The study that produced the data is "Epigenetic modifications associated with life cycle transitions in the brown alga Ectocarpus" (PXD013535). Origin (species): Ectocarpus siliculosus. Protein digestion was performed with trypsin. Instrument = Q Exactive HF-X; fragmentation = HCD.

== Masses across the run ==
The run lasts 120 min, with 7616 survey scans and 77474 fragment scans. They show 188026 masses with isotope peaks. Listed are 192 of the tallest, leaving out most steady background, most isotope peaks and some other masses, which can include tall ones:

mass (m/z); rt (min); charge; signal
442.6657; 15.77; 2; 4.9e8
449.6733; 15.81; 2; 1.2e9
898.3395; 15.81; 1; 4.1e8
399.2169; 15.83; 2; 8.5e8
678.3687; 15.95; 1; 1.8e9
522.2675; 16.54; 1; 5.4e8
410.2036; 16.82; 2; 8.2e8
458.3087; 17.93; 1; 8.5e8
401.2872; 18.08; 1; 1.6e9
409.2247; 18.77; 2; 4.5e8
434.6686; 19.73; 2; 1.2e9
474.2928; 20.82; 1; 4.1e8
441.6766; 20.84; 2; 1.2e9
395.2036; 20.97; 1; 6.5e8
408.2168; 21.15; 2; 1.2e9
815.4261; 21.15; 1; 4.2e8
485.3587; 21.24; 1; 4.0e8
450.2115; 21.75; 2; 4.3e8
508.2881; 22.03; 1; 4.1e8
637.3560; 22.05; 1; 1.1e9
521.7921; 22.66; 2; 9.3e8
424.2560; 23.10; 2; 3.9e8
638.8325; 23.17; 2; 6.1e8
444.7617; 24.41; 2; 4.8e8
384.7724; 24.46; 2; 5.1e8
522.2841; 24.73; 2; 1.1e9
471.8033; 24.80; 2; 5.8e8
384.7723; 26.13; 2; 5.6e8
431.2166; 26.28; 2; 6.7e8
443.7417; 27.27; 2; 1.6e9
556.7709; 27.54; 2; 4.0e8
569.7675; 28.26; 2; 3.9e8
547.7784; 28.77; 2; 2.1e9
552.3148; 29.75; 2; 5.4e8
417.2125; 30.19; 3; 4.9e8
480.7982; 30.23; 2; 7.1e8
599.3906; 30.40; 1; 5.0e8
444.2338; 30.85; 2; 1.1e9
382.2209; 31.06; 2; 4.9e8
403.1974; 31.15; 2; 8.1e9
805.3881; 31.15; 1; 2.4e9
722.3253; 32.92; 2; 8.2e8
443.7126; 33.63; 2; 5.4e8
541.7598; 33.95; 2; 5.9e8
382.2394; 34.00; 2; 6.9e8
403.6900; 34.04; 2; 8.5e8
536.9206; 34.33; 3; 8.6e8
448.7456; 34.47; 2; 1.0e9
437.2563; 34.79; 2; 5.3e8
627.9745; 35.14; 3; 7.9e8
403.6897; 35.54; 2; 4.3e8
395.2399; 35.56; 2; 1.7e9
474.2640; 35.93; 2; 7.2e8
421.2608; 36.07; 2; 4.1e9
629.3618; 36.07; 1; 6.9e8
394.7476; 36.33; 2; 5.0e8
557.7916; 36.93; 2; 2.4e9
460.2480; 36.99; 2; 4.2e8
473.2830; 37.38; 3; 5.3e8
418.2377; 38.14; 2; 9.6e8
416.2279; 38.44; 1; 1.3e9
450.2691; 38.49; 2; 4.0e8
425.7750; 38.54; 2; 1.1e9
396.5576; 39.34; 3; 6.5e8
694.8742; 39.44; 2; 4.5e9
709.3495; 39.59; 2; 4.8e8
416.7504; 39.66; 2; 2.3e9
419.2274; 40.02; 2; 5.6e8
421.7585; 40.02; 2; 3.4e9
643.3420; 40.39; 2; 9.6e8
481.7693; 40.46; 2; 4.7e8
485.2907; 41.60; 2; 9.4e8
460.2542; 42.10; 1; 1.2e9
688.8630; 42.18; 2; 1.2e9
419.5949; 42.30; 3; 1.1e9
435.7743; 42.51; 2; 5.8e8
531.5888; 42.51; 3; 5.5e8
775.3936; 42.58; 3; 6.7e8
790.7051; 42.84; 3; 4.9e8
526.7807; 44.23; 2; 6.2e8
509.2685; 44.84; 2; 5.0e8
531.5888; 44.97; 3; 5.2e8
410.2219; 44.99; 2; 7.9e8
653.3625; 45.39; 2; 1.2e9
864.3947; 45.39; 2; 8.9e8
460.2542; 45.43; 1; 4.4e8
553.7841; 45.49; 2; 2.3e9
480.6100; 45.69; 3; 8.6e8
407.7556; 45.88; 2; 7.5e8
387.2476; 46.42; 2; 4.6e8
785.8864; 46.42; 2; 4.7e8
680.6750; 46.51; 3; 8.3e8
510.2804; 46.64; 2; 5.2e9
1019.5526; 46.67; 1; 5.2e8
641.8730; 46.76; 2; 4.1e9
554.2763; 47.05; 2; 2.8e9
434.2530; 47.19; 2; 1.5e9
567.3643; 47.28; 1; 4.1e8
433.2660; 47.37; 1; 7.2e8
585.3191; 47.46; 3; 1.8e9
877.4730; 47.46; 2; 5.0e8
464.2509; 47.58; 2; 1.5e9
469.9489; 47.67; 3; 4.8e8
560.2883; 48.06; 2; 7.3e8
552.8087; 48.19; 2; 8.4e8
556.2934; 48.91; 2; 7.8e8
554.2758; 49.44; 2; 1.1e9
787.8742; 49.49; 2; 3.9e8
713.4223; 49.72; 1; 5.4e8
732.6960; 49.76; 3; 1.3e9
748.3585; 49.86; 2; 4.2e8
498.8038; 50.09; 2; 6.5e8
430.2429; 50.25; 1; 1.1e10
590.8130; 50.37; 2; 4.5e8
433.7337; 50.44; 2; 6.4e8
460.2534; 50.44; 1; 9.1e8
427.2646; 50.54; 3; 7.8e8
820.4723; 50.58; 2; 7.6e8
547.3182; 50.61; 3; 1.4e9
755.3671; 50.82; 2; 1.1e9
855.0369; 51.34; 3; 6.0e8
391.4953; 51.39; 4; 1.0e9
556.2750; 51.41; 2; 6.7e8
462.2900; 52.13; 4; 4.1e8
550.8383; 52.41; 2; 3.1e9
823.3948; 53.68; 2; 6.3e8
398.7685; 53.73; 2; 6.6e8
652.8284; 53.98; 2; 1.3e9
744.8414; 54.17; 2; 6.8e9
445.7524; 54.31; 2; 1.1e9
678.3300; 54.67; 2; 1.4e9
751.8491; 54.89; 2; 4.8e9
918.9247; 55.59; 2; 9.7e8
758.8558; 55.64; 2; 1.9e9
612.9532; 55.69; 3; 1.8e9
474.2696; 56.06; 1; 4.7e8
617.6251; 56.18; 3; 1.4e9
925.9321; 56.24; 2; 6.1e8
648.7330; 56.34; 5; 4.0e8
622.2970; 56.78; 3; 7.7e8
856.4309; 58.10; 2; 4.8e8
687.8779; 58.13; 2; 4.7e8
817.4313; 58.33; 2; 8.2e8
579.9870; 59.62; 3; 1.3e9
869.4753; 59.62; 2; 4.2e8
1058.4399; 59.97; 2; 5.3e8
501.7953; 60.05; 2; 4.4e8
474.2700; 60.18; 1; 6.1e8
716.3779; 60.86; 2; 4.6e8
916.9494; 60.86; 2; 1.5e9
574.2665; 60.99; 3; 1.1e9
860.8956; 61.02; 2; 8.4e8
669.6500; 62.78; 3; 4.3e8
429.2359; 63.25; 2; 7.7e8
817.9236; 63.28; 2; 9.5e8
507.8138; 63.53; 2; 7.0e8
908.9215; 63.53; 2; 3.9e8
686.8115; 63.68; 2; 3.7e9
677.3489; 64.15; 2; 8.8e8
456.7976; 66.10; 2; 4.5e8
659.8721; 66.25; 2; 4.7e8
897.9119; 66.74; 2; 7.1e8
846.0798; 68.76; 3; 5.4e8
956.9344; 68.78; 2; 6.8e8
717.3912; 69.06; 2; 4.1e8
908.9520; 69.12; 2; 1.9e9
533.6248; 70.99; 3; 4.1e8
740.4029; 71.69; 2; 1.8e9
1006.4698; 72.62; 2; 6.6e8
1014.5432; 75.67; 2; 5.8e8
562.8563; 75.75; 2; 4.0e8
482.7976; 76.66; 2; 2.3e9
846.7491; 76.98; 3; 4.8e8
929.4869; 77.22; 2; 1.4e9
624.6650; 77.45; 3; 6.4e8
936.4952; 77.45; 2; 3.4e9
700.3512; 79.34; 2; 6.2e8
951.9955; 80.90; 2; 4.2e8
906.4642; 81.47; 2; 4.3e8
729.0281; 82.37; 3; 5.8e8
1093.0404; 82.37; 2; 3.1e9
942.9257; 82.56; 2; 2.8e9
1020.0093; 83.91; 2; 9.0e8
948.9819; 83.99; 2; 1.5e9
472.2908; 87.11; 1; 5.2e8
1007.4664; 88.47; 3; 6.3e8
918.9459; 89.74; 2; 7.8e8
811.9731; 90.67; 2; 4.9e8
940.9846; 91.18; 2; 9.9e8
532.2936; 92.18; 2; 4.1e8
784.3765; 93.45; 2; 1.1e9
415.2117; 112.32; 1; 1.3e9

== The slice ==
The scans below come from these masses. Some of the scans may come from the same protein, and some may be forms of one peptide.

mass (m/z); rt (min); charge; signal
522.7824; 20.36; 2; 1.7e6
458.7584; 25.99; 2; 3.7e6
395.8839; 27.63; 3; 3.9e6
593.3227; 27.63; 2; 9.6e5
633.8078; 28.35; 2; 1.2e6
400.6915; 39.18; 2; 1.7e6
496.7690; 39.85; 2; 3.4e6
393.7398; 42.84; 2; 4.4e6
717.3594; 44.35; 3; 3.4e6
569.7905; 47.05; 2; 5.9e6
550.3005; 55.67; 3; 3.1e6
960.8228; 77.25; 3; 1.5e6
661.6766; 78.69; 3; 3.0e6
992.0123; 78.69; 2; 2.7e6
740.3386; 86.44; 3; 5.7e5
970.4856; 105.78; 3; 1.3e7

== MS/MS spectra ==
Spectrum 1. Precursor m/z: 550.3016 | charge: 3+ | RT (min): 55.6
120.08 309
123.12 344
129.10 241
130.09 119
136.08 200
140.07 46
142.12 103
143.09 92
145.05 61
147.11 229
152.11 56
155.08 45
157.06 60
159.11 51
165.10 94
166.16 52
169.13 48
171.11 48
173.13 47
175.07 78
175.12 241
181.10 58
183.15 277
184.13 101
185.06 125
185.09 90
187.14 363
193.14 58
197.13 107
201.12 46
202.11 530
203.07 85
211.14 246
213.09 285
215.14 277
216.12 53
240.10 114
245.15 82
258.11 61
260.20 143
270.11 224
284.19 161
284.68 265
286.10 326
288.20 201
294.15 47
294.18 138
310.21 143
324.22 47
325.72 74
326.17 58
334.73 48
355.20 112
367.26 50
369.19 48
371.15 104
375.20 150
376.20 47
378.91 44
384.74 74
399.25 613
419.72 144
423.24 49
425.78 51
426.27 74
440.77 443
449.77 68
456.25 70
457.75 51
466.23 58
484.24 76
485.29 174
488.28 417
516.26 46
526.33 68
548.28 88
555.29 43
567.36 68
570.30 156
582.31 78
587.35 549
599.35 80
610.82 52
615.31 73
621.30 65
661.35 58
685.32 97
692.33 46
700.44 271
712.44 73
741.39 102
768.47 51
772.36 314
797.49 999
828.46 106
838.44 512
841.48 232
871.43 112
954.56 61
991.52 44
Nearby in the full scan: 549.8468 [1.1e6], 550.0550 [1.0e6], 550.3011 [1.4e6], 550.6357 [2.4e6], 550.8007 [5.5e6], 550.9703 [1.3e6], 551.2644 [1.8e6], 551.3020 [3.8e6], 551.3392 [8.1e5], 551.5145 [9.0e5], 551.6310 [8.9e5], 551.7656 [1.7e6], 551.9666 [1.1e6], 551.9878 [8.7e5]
Possible sequences:
1. LTITGPDLPSVEHAAK [high, 99%]
Peaks accounted for: 147.11 (y1); 555.29 (y5); 741.39 (y7); 838.44 (y8); 419.72 (y8 2+); 582.31 (y11 2+); 610.82 (y12 2+); 215.14 (b2); 129.10 (y1-H2O); 130.09 (y1-NH3); 201.12 (y2-NH3); 197.13 (b2-H2O); 310.21 (b3-H2O); 187.14 (a2)
Another precursor seems to contribute: DSTPLVLAER (2+), giving 175.12 (y1); 203.07 (b2); 375.20 (y3); 488.28 (y4); 587.35 (y5); 700.44 (y6); 797.49 (y7)

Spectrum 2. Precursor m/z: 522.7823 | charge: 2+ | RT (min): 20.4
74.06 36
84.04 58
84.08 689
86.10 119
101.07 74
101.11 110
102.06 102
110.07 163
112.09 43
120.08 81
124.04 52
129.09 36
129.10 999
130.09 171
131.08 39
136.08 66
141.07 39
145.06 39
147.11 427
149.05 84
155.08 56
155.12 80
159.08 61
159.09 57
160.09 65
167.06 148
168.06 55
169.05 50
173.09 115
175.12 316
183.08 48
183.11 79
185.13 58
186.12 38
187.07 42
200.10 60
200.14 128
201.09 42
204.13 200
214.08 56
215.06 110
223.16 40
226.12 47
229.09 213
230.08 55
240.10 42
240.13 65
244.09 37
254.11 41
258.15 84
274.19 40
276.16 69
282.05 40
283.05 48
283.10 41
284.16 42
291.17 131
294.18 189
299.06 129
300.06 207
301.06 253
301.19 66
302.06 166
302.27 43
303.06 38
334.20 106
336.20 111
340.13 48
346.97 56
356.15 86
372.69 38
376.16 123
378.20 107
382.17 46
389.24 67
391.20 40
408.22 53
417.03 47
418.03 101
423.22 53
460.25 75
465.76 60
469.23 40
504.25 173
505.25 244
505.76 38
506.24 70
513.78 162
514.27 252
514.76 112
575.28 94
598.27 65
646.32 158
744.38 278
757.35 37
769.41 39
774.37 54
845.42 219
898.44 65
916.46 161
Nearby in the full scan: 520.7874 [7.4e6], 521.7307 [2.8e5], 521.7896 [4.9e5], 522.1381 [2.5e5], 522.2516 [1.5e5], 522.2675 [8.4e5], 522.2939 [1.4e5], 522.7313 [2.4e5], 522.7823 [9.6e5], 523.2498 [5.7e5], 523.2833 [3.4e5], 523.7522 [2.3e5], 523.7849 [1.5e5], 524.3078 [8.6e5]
Possible sequences:
1. KATPEEIEK [high, 99%]
Peaks accounted for: 147.11 (y1); 276.16 (y2); 389.24 (y3); 744.38 (y6); 372.69 (y6 2+); 845.42 (y7); 423.22 (y7 2+); 916.46 (y8); 200.14 (b2); 301.19 (b3); 769.41 (b7); 898.44 (b8); 129.10 (y1-H2O); 130.09 (y1-NH3); 258.15 (y2-H2O); 183.11 (b2-NH3); 284.16 (b3-NH3); 101.11 (a1); 513.78 (parent-H2O 2+); 514.27 (parent-NH3 2+); 356.15 (int. PEE); 469.23 (int. PEEI); 598.27 (int. PEEIE); 74.06 (imm T); 84.04 (imm E-H2O); 84.08 (imm K-NH3); 86.10 (imm L/I); 102.06 (imm E)

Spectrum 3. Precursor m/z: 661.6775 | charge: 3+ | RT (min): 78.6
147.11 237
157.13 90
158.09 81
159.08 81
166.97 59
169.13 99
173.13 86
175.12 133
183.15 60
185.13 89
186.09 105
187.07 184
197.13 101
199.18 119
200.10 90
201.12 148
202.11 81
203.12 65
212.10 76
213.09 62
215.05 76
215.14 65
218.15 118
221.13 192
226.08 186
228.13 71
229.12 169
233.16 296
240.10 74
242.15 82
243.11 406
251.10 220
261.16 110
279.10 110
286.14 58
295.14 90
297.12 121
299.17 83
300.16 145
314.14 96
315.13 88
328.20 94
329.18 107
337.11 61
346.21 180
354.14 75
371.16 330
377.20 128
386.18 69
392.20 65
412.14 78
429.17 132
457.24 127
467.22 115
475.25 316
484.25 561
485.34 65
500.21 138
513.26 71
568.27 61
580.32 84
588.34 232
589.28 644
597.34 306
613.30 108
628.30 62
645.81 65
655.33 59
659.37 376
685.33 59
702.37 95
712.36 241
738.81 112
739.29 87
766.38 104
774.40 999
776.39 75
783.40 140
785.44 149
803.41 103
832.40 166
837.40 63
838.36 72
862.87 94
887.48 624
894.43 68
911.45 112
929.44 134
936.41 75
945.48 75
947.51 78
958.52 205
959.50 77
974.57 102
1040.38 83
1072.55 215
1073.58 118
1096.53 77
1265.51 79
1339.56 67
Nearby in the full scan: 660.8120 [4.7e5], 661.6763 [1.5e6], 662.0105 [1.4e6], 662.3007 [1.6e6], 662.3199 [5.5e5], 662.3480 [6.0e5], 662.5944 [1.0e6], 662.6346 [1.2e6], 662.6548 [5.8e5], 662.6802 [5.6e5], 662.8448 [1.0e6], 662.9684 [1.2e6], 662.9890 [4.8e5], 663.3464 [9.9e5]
Possible sequences:
1. NQQLIDAQNALDAIEQAK [high, 99%]
Peaks accounted for: 147.11 (y1); 218.15 (y2); 346.21 (y3); 475.25 (y4); 588.34 (y5); 659.37 (y6); 774.40 (y7); 887.48 (y8); 958.52 (y9); 1072.55 (y10); 243.11 (b2); 371.16 (b3); 484.25 (b4); 597.34 (b5); 712.36 (b6); 783.40 (b7); 911.45 (b8); 1096.53 (b10); 201.12 (y2-NH3); 328.20 (y3-H2O); 329.18 (y3-NH3); 457.24 (y4-H2O); 685.33 (y13-NH3 2+); 226.08 (b2-NH3); 354.14 (b3-NH3); 467.22 (b4-NH3); 580.32 (b5-NH3); 766.38 (b7-NH3); 894.43 (b8-NH3); 157.13 (int. AL-CO); 158.09 (int. NA-CO); 159.08 (int. DA-CO); 185.13 (int. AL); 186.09 (int. NA); 187.07 (int. DA); 200.10 (int. AQ); 229.12 (int. ID); 242.15 (int. QL); 299.17 (int. NAL); 300.16 (int. IDA); 315.13 (int. DAQ); 429.17 (int. DAQN)

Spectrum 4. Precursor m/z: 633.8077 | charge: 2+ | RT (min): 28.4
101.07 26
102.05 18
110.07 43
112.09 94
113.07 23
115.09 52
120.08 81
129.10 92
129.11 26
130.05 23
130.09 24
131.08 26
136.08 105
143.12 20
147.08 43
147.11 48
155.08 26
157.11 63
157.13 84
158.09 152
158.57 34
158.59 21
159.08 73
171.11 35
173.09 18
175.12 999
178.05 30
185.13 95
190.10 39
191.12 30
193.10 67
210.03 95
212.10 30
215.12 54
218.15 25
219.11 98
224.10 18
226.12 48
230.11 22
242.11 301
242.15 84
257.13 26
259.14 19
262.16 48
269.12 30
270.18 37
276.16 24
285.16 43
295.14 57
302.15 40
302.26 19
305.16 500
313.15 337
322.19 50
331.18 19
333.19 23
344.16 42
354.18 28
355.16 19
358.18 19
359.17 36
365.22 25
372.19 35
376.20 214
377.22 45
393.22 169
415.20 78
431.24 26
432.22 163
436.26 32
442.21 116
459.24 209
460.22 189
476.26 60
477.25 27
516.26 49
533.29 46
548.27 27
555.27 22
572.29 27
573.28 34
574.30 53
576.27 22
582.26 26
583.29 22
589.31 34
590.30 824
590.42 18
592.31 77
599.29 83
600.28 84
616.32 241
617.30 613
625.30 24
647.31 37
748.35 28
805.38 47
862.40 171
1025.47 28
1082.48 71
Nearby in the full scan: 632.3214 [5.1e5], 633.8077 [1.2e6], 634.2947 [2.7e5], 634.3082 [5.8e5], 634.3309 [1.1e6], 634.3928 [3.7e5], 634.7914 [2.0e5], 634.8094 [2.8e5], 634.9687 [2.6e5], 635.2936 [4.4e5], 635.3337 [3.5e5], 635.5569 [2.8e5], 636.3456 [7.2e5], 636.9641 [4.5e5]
Possible sequences:
1. LAGYGGTANESAR [high, 99%]
Peaks accounted for: 175.12 (y1); 333.19 (y3); 576.27 (y5); 647.31 (y6); 748.35 (y7); 862.40 (y9); 1025.47 (y10); 1082.48 (y11); 185.13 (b2); 242.15 (b3); 805.38 (b9); 157.11 (y1-H2O); 158.09 (y1-NH3); 157.13 (a2); 212.10 (int. GTA-H2O); 230.11 (int. GTA); 102.05 (imm E); 112.09 (imm R-NH3); 129.11 (imm R); 136.08 (imm Y)

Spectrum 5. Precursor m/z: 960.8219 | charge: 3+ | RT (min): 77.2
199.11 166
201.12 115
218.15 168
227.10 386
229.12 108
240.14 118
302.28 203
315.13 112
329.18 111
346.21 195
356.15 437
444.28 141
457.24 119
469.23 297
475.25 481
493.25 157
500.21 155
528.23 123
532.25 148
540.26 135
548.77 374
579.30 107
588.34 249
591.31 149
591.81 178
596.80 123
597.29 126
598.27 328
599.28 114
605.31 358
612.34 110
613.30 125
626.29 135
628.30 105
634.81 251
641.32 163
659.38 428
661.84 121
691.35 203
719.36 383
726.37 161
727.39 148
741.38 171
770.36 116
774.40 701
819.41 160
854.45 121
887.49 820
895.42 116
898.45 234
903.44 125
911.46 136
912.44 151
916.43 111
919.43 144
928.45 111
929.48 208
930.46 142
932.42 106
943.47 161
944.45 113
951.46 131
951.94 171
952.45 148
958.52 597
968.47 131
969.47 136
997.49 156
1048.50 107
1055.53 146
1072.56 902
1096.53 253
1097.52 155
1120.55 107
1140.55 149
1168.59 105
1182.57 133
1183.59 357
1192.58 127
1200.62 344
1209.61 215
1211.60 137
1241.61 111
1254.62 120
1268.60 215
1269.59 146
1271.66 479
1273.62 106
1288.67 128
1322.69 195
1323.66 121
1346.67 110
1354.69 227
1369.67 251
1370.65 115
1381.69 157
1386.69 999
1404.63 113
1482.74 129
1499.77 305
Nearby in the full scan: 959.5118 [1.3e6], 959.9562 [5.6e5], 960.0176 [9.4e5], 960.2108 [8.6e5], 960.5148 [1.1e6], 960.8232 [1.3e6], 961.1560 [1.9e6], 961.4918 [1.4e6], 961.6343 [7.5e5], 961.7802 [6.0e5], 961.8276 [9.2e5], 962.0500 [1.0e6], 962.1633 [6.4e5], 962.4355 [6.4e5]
Compared with scan 3, the neutral mass is about 897.43 Da heavier. Shared peaks include that scan's y3, y4, y5, y6, y7, y8, y9 and y10. Moved by the same mass: that scan's b2 to 1140.55 (b10 here), b3 to 1268.60 (b11 here), b4 to 1381.69 (b12 here).
Possible sequences:
1. ATPEEIEKNQQLIDAQNALDAIEQAK [high, 99%]
Peaks accounted for: 218.15 (y2); 346.21 (y3); 475.25 (y4); 588.34 (y5); 659.38 (y6); 774.40 (y7); 887.49 (y8); 958.52 (y9); 1072.56 (y10); 1200.62 (y11); 1271.66 (y12); 1386.69 (y13); 1499.77 (y14); 1354.69 (y24 2+); 528.23 (b5); 641.32 (b6); 770.36 (b7); 898.45 (b8); 1140.55 (b10); 1268.60 (b11); 634.81 (b11 2+); 1381.69 (b12); 691.35 (b12 2+); 997.49 (b18 2+); 201.12 (y2-NH3); 329.18 (y3-NH3); 457.24 (y4-H2O); 229.12 (y4-H2O 2+); 1055.53 (y10-NH3); 1183.59 (y11-NH3); 591.81 (y11-H2O 2+); 1254.62 (y12-NH3); 1369.67 (y13-NH3); 1482.74 (y14-NH3); 741.38 (y14-H2O 2+); 626.29 (b11-NH3 2+); 1323.66 (b24-NH3 2+); 199.11 (int. TP); 227.10 (int. PE); 315.13 (int. DAQ); 356.15 (int. PEE); 469.23 (int. PEEI); 598.27 (int. PEEIE); 726.37 (int. PEEIEK)

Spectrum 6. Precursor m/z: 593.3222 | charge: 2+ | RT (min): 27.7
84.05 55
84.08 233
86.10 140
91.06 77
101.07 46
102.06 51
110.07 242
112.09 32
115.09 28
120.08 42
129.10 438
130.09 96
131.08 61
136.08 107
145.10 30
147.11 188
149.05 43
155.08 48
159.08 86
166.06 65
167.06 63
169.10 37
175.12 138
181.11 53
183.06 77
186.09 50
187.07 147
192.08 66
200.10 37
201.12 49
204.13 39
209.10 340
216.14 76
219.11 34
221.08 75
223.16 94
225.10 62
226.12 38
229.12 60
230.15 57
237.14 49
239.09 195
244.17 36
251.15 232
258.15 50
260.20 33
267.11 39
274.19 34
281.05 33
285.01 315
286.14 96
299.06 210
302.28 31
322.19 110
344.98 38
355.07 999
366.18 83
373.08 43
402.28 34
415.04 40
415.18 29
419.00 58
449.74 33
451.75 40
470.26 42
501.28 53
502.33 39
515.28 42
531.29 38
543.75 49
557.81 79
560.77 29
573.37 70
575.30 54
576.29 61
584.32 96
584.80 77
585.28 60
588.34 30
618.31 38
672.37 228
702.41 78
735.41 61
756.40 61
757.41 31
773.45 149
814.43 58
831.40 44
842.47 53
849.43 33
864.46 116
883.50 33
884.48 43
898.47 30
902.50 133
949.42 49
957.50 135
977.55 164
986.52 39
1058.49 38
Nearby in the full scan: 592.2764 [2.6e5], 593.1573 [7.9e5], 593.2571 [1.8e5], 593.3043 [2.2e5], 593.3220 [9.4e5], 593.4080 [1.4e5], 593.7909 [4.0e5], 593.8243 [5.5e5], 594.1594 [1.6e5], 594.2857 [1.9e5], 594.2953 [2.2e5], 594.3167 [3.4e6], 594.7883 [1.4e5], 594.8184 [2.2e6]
Possible sequences:
1. AHLEFGEVRK [high, 99%]
Peaks accounted for: 147.11 (y1); 402.28 (y3); 735.41 (y6); 864.46 (y7); 977.55 (y8); 557.81 (y9 2+); 209.10 (b2); 322.19 (b3); 129.10 (y1-H2O); 130.09 (y1-NH3); 181.11 (a2); 584.32 (parent-H2O 2+); 584.80 (parent-NH3 2+); 286.14 (int. GEV); 84.05 (imm E-H2O); 84.08 (imm K-NH3); 86.10 (imm L/I); 102.06 (imm E); 110.07 (imm H); 112.09 (imm R-NH3); 120.08 (imm F)

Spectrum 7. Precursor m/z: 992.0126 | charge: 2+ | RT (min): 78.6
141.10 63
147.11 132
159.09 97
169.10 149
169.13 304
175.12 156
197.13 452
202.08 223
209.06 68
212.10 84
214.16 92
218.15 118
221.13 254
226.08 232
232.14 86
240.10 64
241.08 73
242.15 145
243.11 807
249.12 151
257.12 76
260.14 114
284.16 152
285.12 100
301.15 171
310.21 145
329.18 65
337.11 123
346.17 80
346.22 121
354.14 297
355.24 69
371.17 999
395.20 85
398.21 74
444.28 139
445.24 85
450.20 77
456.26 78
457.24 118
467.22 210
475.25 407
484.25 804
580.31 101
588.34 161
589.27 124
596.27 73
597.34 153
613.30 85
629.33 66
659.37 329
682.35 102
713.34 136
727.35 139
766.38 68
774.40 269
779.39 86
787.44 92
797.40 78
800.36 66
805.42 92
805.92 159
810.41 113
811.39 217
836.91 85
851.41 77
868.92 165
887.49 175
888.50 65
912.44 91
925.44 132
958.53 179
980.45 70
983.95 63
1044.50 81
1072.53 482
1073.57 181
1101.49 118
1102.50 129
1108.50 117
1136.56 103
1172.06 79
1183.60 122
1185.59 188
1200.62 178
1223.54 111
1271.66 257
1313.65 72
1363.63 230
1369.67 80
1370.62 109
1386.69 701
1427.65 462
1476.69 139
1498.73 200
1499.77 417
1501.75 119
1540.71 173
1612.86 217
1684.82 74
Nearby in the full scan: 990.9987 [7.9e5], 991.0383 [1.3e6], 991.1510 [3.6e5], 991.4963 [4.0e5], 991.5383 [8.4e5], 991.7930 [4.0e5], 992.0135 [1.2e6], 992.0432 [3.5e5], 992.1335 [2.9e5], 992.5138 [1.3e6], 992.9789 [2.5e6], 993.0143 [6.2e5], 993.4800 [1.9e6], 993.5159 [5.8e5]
Same neutral mass as scan 3, in a different charge state and at about the same time. The peaks in common include that scan's y1, y2, y4, y5, y6, y7, y8 and y9.
Possible sequences:
1. NQQLIDAQNALDAIEQAK [high, 99%]
Peaks accounted for: 147.11 (y1); 218.15 (y2); 475.25 (y4); 588.34 (y5); 659.37 (y6); 774.40 (y7); 887.49 (y8); 958.53 (y9); 1200.62 (y11); 1271.66 (y12); 1386.69 (y13); 1499.77 (y14); 1612.86 (y15); 243.11 (b2); 371.17 (b3); 484.25 (b4); 597.34 (b5); 329.18 (y3-NH3); 457.24 (y4-H2O); 1183.60 (y11-NH3); 1369.67 (y13-NH3); 226.08 (b2-NH3); 354.14 (b3-NH3); 467.22 (b4-NH3); 580.31 (b5-NH3); 766.38 (b7-NH3); 456.26 (a4); 214.16 (int. QL-CO); 242.15 (int. QL); 257.12 (int. QQ); 355.24 (int. QLI)
Another precursor seems to contribute: TFPVIGFDQETM(ox)RYPAP (2+), giving 249.12 (b2); 284.16 (y3); 346.17 (b3); 851.41 (y7); 980.45 (y8); 1108.50 (y9); 1223.54 (y10); 1540.71 (y13)

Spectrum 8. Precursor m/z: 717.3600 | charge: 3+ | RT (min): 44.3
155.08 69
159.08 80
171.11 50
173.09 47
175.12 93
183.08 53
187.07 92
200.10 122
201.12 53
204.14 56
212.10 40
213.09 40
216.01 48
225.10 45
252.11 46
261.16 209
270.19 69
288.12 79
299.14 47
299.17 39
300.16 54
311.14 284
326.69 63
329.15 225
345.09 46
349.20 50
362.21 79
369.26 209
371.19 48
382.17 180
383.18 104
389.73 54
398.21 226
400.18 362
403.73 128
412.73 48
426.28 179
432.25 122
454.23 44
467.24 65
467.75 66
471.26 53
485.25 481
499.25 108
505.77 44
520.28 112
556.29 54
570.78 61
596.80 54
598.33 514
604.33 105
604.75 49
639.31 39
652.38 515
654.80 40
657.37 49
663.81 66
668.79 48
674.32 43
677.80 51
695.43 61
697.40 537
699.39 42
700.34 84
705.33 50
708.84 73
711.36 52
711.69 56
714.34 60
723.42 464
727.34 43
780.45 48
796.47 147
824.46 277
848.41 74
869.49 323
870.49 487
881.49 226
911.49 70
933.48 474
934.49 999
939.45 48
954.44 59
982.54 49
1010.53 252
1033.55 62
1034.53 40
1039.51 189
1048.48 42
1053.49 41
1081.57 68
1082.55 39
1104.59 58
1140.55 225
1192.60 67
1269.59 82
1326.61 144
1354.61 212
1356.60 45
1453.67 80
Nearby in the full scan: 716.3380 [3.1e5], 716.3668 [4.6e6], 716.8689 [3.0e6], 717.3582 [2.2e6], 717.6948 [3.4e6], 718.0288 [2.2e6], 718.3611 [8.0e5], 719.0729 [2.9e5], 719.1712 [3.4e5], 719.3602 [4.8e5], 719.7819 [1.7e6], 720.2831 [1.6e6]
Possible sequences: not identified

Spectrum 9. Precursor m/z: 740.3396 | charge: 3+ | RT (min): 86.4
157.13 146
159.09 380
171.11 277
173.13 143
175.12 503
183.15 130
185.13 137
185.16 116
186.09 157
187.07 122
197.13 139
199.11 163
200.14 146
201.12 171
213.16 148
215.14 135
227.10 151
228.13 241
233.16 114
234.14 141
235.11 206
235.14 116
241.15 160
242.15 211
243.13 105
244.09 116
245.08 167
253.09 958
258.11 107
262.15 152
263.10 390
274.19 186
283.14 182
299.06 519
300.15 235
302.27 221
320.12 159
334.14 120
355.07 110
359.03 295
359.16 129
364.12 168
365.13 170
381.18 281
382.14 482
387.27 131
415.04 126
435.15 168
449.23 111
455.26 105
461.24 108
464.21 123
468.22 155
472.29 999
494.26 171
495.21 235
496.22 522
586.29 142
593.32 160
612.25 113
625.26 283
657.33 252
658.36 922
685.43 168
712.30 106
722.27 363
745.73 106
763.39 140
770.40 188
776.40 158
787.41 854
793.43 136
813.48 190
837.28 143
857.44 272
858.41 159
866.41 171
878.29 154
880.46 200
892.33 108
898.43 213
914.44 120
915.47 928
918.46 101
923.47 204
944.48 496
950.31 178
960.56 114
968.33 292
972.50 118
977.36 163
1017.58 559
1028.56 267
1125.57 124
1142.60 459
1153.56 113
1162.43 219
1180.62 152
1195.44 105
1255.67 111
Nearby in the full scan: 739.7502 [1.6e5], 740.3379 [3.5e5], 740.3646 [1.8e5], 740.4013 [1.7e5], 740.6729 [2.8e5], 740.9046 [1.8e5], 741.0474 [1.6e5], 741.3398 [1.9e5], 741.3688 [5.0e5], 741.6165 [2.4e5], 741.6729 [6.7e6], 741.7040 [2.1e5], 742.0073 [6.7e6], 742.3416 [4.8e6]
Possible sequences:
1. DGFDPEGC(cam)VGQISSLYIM(ox)SK [fairly high, 90%]
Peaks accounted for: 234.14 (y2); 381.18 (y3); 494.26 (y4); 657.33 (y5); 770.40 (y6); 857.44 (y7); 944.48 (y8); 593.32 (y10 2+); 320.12 (b3); 435.15 (b4); 878.29 (b8); 977.36 (b9); 1162.43 (b11)

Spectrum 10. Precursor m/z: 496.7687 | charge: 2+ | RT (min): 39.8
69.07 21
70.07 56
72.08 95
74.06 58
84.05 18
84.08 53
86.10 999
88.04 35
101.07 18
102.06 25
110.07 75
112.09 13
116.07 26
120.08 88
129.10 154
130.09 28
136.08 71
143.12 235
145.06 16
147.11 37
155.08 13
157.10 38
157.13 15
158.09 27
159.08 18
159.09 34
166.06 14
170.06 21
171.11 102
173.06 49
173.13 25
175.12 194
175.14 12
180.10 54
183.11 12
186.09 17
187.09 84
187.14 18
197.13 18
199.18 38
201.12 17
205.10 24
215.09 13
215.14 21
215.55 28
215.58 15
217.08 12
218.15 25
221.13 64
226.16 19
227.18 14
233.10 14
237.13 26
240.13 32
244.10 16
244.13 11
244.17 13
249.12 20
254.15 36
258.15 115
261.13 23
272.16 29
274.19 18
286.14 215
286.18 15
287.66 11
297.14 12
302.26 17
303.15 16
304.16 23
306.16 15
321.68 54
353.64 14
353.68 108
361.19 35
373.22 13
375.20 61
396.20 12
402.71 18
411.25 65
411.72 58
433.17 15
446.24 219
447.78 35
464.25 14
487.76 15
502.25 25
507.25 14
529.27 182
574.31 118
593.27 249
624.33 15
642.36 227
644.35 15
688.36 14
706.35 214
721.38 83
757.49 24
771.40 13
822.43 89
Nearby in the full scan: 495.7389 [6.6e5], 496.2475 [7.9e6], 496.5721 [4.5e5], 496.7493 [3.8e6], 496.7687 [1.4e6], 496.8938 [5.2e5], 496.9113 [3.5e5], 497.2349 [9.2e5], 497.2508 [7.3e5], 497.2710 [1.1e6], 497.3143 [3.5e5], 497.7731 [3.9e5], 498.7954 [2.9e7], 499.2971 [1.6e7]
Possible sequences:
1. GLTFYHVR [high, 99%]
Peaks accounted for: 175.12 (y1); 274.19 (y2); 411.25 (y3); 574.31 (y4); 287.66 (y4 2+); 721.38 (y5); 361.19 (y5 2+); 822.43 (y6); 411.72 (y6 2+); 171.11 (b2); 272.16 (b3); 158.09 (y1-NH3); 402.71 (y6-H2O 2+); 254.15 (b3-H2O); 143.12 (a2); 244.17 (a3); 487.76 (parent-H2O 2+); 187.14 (int. LT-CO); 197.13 (int. LT-H2O); 215.14 (int. LT); 221.13 (int. TF-CO); 237.13 (int. HV); 249.12 (int. TF); 72.08 (imm V); 74.06 (imm T); 86.10 (imm L/I); 110.07 (imm H); 112.09 (imm R-NH3); 120.08 (imm F); 136.08 (imm Y)

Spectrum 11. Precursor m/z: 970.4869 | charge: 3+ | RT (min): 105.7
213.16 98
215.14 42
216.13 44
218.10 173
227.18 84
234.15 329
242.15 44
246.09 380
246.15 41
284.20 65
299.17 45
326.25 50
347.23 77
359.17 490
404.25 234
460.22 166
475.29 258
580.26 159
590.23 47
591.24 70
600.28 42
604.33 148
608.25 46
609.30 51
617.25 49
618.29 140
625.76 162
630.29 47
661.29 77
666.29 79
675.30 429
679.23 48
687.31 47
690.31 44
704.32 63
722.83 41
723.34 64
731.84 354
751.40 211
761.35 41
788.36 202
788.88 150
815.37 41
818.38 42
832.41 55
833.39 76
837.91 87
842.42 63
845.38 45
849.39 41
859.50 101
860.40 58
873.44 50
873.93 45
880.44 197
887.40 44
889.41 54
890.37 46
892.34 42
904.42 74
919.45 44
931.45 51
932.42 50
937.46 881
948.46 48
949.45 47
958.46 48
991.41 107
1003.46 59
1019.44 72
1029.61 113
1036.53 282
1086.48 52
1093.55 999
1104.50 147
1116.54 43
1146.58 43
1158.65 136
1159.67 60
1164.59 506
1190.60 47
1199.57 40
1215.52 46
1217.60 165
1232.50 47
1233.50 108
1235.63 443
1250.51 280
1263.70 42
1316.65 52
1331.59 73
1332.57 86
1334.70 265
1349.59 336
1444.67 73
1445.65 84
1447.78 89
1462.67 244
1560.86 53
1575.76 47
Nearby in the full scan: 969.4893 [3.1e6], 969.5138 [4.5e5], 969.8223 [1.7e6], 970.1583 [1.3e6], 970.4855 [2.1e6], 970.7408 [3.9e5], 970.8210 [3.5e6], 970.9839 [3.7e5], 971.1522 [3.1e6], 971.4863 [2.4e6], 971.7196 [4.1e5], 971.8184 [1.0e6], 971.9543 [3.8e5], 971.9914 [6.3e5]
Possible sequences: unknown

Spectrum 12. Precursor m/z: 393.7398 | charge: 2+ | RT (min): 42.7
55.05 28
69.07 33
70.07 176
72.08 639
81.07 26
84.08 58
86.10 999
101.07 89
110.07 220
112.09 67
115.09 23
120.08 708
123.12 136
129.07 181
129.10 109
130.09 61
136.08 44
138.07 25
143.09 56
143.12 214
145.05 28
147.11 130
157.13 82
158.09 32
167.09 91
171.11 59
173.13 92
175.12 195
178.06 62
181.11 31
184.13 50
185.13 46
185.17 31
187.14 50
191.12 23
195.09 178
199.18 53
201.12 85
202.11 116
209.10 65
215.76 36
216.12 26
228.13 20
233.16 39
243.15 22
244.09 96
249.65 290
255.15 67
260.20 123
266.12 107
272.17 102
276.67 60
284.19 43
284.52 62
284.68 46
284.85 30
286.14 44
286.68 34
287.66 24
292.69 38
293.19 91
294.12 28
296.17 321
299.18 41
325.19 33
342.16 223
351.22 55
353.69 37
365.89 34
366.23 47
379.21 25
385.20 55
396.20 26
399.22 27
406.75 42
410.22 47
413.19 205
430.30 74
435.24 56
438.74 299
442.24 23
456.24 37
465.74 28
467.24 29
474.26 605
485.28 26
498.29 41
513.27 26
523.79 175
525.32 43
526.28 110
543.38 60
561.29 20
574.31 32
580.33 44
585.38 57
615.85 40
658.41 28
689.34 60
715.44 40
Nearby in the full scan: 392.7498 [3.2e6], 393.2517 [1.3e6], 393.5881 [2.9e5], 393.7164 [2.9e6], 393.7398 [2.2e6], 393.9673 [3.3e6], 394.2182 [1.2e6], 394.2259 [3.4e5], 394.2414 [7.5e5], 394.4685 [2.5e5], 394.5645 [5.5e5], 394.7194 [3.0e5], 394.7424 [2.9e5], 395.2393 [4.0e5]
Possible sequences:
1. AGDLAVLK [medium, 80%]
Peaks accounted for: 147.11 (y1); 260.20 (y2); 430.30 (y4); 543.38 (y5); 658.41 (y6); 715.44 (y7); 129.07 (b2); 244.09 (b3); 129.10 (y1-H2O); 130.09 (y1-NH3); 101.07 (a2); 286.14 (int. GDL); 399.22 (int. DLAV); 72.08 (imm V); 84.08 (imm K-NH3); 86.10 (imm L/I)

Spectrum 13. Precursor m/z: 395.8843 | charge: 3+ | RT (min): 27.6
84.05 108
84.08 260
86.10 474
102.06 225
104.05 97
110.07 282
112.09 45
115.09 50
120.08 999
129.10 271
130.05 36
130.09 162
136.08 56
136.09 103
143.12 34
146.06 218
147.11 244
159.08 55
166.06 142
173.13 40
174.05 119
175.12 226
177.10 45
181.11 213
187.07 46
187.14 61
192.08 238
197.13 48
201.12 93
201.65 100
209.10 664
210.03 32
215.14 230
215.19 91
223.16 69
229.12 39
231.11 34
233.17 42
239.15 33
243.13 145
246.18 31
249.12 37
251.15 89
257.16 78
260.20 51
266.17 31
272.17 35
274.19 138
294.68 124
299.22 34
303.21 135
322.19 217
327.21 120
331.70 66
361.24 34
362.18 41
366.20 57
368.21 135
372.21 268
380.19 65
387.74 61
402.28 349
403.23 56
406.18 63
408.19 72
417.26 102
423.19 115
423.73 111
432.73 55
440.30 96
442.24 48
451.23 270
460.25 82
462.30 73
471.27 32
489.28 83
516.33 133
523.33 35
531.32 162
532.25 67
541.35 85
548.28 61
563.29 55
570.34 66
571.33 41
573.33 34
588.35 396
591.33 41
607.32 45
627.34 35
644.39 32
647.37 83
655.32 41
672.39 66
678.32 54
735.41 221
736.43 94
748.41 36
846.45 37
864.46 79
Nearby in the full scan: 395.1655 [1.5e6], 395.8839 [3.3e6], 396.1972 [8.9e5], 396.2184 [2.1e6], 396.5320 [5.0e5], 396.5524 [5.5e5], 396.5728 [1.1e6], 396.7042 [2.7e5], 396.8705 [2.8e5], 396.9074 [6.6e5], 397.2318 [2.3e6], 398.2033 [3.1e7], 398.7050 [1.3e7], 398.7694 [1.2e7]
The same neutral mass as scan 6, at another charge and at about the same time. The peaks in common include that scan's b2, b3, y1, y3, y6 and y7.
Possible sequences:
1. AHLEFGEVRK [high, 99%]
Peaks accounted for: 147.11 (y1); 303.21 (y2); 402.28 (y3); 201.65 (y3 2+); 531.32 (y4); 266.17 (y4 2+); 588.35 (y5); 294.68 (y5 2+); 735.41 (y6); 368.21 (y6 2+); 864.46 (y7); 432.73 (y7 2+); 489.28 (y8 2+); 372.21 (y9 3+); 209.10 (b2); 322.19 (b3); 451.23 (b4); 655.32 (b6); 129.10 (y1-H2O); 130.09 (y1-NH3); 257.16 (y4-H2O 2+); 570.34 (y5-H2O); 571.33 (y5-NH3); 846.45 (y7-H2O); 423.73 (y7-H2O 2+); 181.11 (a2); 159.08 (int. GE-CO); 187.07 (int. GE); 201.12 (int. EV-CO); 215.14 (int. LE-CO); 223.16 (int. HL-CO); 229.12 (int. EV); 243.13 (int. LE); 251.15 (int. HL); 362.18 (int. HLE-H2O); 380.19 (int. HLE); 442.24 (int. GEVR); 84.05 (imm E-H2O); 84.08 (imm K-NH3); 86.10 (imm L/I); 102.06 (imm E); 110.07 (imm H); 112.09 (imm R-NH3); 120.08 (imm F)
Another precursor seems to contribute: RGLITMVNKR (3+), giving 175.12 (y1); 327.21 (b3); 417.26 (y3); 440.30 (b4); 516.33 (y4); 541.35 (b5); 647.37 (y5); 672.39 (b6); 748.41 (y6)

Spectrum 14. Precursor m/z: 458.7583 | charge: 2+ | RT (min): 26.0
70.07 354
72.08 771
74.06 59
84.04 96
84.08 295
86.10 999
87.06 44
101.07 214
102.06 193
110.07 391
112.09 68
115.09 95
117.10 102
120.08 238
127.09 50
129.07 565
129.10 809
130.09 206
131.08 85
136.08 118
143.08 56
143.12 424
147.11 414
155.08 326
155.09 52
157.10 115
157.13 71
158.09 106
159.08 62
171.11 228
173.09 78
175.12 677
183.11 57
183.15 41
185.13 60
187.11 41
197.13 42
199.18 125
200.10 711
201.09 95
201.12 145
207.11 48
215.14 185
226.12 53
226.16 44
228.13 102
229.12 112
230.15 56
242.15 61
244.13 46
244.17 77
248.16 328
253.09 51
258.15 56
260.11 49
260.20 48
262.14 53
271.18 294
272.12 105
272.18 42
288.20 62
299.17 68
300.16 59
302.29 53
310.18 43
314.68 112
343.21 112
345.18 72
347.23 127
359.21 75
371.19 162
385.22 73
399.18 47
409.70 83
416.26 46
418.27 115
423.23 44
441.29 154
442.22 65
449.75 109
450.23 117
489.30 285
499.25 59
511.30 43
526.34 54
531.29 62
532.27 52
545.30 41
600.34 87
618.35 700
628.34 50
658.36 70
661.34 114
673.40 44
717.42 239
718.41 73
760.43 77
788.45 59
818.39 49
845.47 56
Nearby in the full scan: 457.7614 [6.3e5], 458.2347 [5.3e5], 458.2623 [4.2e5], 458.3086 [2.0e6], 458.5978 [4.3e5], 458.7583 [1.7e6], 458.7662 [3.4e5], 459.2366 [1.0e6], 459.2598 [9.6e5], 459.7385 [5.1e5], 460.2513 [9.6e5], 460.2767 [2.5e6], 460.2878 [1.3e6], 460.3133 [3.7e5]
Possible sequences:
1. AGAVEAAVTK [high, 99%]
Peaks accounted for: 147.11 (y1); 248.16 (y2); 347.23 (y3); 418.27 (y4); 489.30 (y5); 618.35 (y6); 717.42 (y7); 359.21 (y7 2+); 788.45 (y8); 845.47 (y9); 129.07 (b2); 200.10 (b3); 299.17 (b4); 499.25 (b6); 129.10 (y1-H2O); 130.09 (y1-NH3); 230.15 (y2-H2O); 600.34 (y6-H2O); 101.07 (a2); 271.18 (a4); 449.75 (parent-H2O 2+); 228.13 (int. GAV); 242.15 (int. AAV); 272.12 (int. EAA); 300.16 (int. AVE); 371.19 (int. AVEA); 72.08 (imm V); 74.06 (imm T); 84.04 (imm E-H2O); 84.08 (imm K-NH3); 102.06 (imm E)

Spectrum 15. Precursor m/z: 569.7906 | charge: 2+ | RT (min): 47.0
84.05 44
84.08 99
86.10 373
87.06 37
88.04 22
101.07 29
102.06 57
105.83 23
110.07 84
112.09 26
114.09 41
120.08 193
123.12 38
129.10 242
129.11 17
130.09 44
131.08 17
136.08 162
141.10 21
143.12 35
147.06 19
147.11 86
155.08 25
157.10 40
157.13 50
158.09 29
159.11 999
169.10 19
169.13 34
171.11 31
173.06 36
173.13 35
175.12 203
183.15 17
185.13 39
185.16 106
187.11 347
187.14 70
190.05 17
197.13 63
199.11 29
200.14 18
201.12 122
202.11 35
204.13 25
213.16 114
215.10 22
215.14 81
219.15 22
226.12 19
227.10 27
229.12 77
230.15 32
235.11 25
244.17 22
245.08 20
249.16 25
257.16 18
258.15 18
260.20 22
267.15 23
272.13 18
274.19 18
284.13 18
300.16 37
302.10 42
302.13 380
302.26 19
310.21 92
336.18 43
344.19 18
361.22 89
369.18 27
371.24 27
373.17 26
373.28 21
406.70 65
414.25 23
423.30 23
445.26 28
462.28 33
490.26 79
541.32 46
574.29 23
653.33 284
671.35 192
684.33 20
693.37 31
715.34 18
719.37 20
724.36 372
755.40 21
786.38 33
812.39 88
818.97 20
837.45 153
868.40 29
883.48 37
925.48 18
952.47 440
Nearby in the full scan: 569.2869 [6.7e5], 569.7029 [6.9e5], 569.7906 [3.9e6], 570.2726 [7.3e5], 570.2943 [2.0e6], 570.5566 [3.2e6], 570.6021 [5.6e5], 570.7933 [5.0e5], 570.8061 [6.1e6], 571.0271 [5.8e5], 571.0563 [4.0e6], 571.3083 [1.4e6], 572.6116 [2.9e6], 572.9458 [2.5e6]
Possible sequences:
1. SVDLAYESVR [high, 99%]
Peaks accounted for: 175.12 (y1); 274.19 (y2); 361.22 (y3); 490.26 (y4); 653.33 (y5); 724.36 (y6); 837.45 (y7); 952.47 (y8); 187.11 (b2); 302.13 (b3); 158.09 (y1-NH3); 257.16 (y2-NH3); 344.19 (y3-NH3); 169.10 (b2-H2O); 284.13 (b3-H2O); 159.11 (a2); 157.13 (int. LA-CO); 185.13 (int. LA); 201.12 (int. DL-CO); 215.10 (int. VD); 229.12 (int. DL); 235.11 (int. AY); 300.16 (int. DLA); 84.05 (imm E-H2O); 86.10 (imm L/I); 88.04 (imm D); 102.06 (imm E); 112.09 (imm R-NH3); 129.11 (imm R); 136.08 (imm Y)
Another precursor seems to contribute: VGDEIEVRPGIVTKDPEGNVR (4+), giving 157.10 (b2); 272.13 (b3); 445.26 (y4); 671.35 (y6); 786.38 (y7)

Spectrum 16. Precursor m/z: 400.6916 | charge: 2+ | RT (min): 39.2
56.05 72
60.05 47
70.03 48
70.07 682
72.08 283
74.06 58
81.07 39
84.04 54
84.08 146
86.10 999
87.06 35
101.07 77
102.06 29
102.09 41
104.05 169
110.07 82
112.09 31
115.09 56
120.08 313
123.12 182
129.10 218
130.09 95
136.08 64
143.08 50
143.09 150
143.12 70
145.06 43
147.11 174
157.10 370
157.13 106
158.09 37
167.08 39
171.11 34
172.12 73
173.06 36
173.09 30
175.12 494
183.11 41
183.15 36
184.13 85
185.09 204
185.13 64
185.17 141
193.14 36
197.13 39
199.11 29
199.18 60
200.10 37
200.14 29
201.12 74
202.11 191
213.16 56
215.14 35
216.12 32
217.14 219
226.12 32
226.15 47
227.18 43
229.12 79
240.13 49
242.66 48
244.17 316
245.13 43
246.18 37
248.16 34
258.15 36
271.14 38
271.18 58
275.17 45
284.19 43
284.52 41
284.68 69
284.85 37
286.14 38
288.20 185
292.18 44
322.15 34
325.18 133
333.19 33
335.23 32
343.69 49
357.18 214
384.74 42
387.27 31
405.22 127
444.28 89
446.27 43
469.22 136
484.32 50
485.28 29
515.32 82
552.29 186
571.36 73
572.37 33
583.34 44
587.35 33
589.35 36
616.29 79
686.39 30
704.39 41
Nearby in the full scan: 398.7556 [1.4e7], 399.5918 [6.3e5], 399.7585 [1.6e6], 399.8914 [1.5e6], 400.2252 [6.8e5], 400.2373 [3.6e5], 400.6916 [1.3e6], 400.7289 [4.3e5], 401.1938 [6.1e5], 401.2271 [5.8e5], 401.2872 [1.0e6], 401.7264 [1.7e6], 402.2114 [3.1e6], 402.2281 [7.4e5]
Possible sequences: no reliable match

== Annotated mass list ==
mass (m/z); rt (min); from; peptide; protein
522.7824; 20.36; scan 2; KATPEEIEK; Ferredoxin thioredoxin reductase alpha chain domain-containing protein (D7FQX7)
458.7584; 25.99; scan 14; AGAVEAAVTK; SAM domain-containing protein (D7FQB1)
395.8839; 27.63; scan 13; AHLEFGEVRK; Ferredoxin thioredoxin reductase alpha chain domain-containing protein (D7FQX7)
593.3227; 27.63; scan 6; AHLEFGEVRK; Ferredoxin thioredoxin reductase alpha chain domain-containing protein (D7FQX7)
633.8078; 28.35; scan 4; LAGYGGTANESAR; BAT2 N-terminal domain-containing protein (D8LL01)
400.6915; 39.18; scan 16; not assigned; -
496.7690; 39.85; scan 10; GLTFYHVR; Ferredoxin thioredoxin reductase alpha chain domain-containing protein (D7FQX7)
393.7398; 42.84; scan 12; AGDLAVLK (uncertain); SAM domain-containing protein (D7FQB1), if the peptide is right
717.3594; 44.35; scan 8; not assigned; -
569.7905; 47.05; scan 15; SVDLAYESVR; SAM domain-containing protein (D7FQB1)
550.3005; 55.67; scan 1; LTITGPDLPSVEHAAK; SAM domain-containing protein (D7FQB1)
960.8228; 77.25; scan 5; ATPEEIEKNQQLIDAQNALDAIEQAK; Ferredoxin thioredoxin reductase alpha chain domain-containing protein (D7FQX7)
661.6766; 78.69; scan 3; NQQLIDAQNALDAIEQAK; Ferredoxin thioredoxin reductase alpha chain domain-containing protein (D7FQX7)
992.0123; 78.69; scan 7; NQQLIDAQNALDAIEQAK; Ferredoxin thioredoxin reductase alpha chain domain-containing protein (D7FQX7)
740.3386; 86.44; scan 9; DGFDPEGC(cam)VGQISSLYIM(ox)SK; Ferredoxin thioredoxin reductase alpha chain domain-containing protein (D7FQX7)
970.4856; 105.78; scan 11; not assigned; -

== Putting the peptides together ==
- Scans 1, 14 and 15: 3 peptides of SAM domain-containing protein (Esi_0002_0262, D7FQB1). These scans cover residues 104-119, 132-141 and 187-196 of its 637 residues. Scan 12 may belong here too.
- Scans 2, 3, 5, 6, 7, 9, 10 and 13: 6 peptides of Ferredoxin thioredoxin reductase alpha chain domain-containing protein (Esi_0021_0098, D7FQX7). These scans cover residues 105-112, 116-135 and 160-195 of its 214 residues.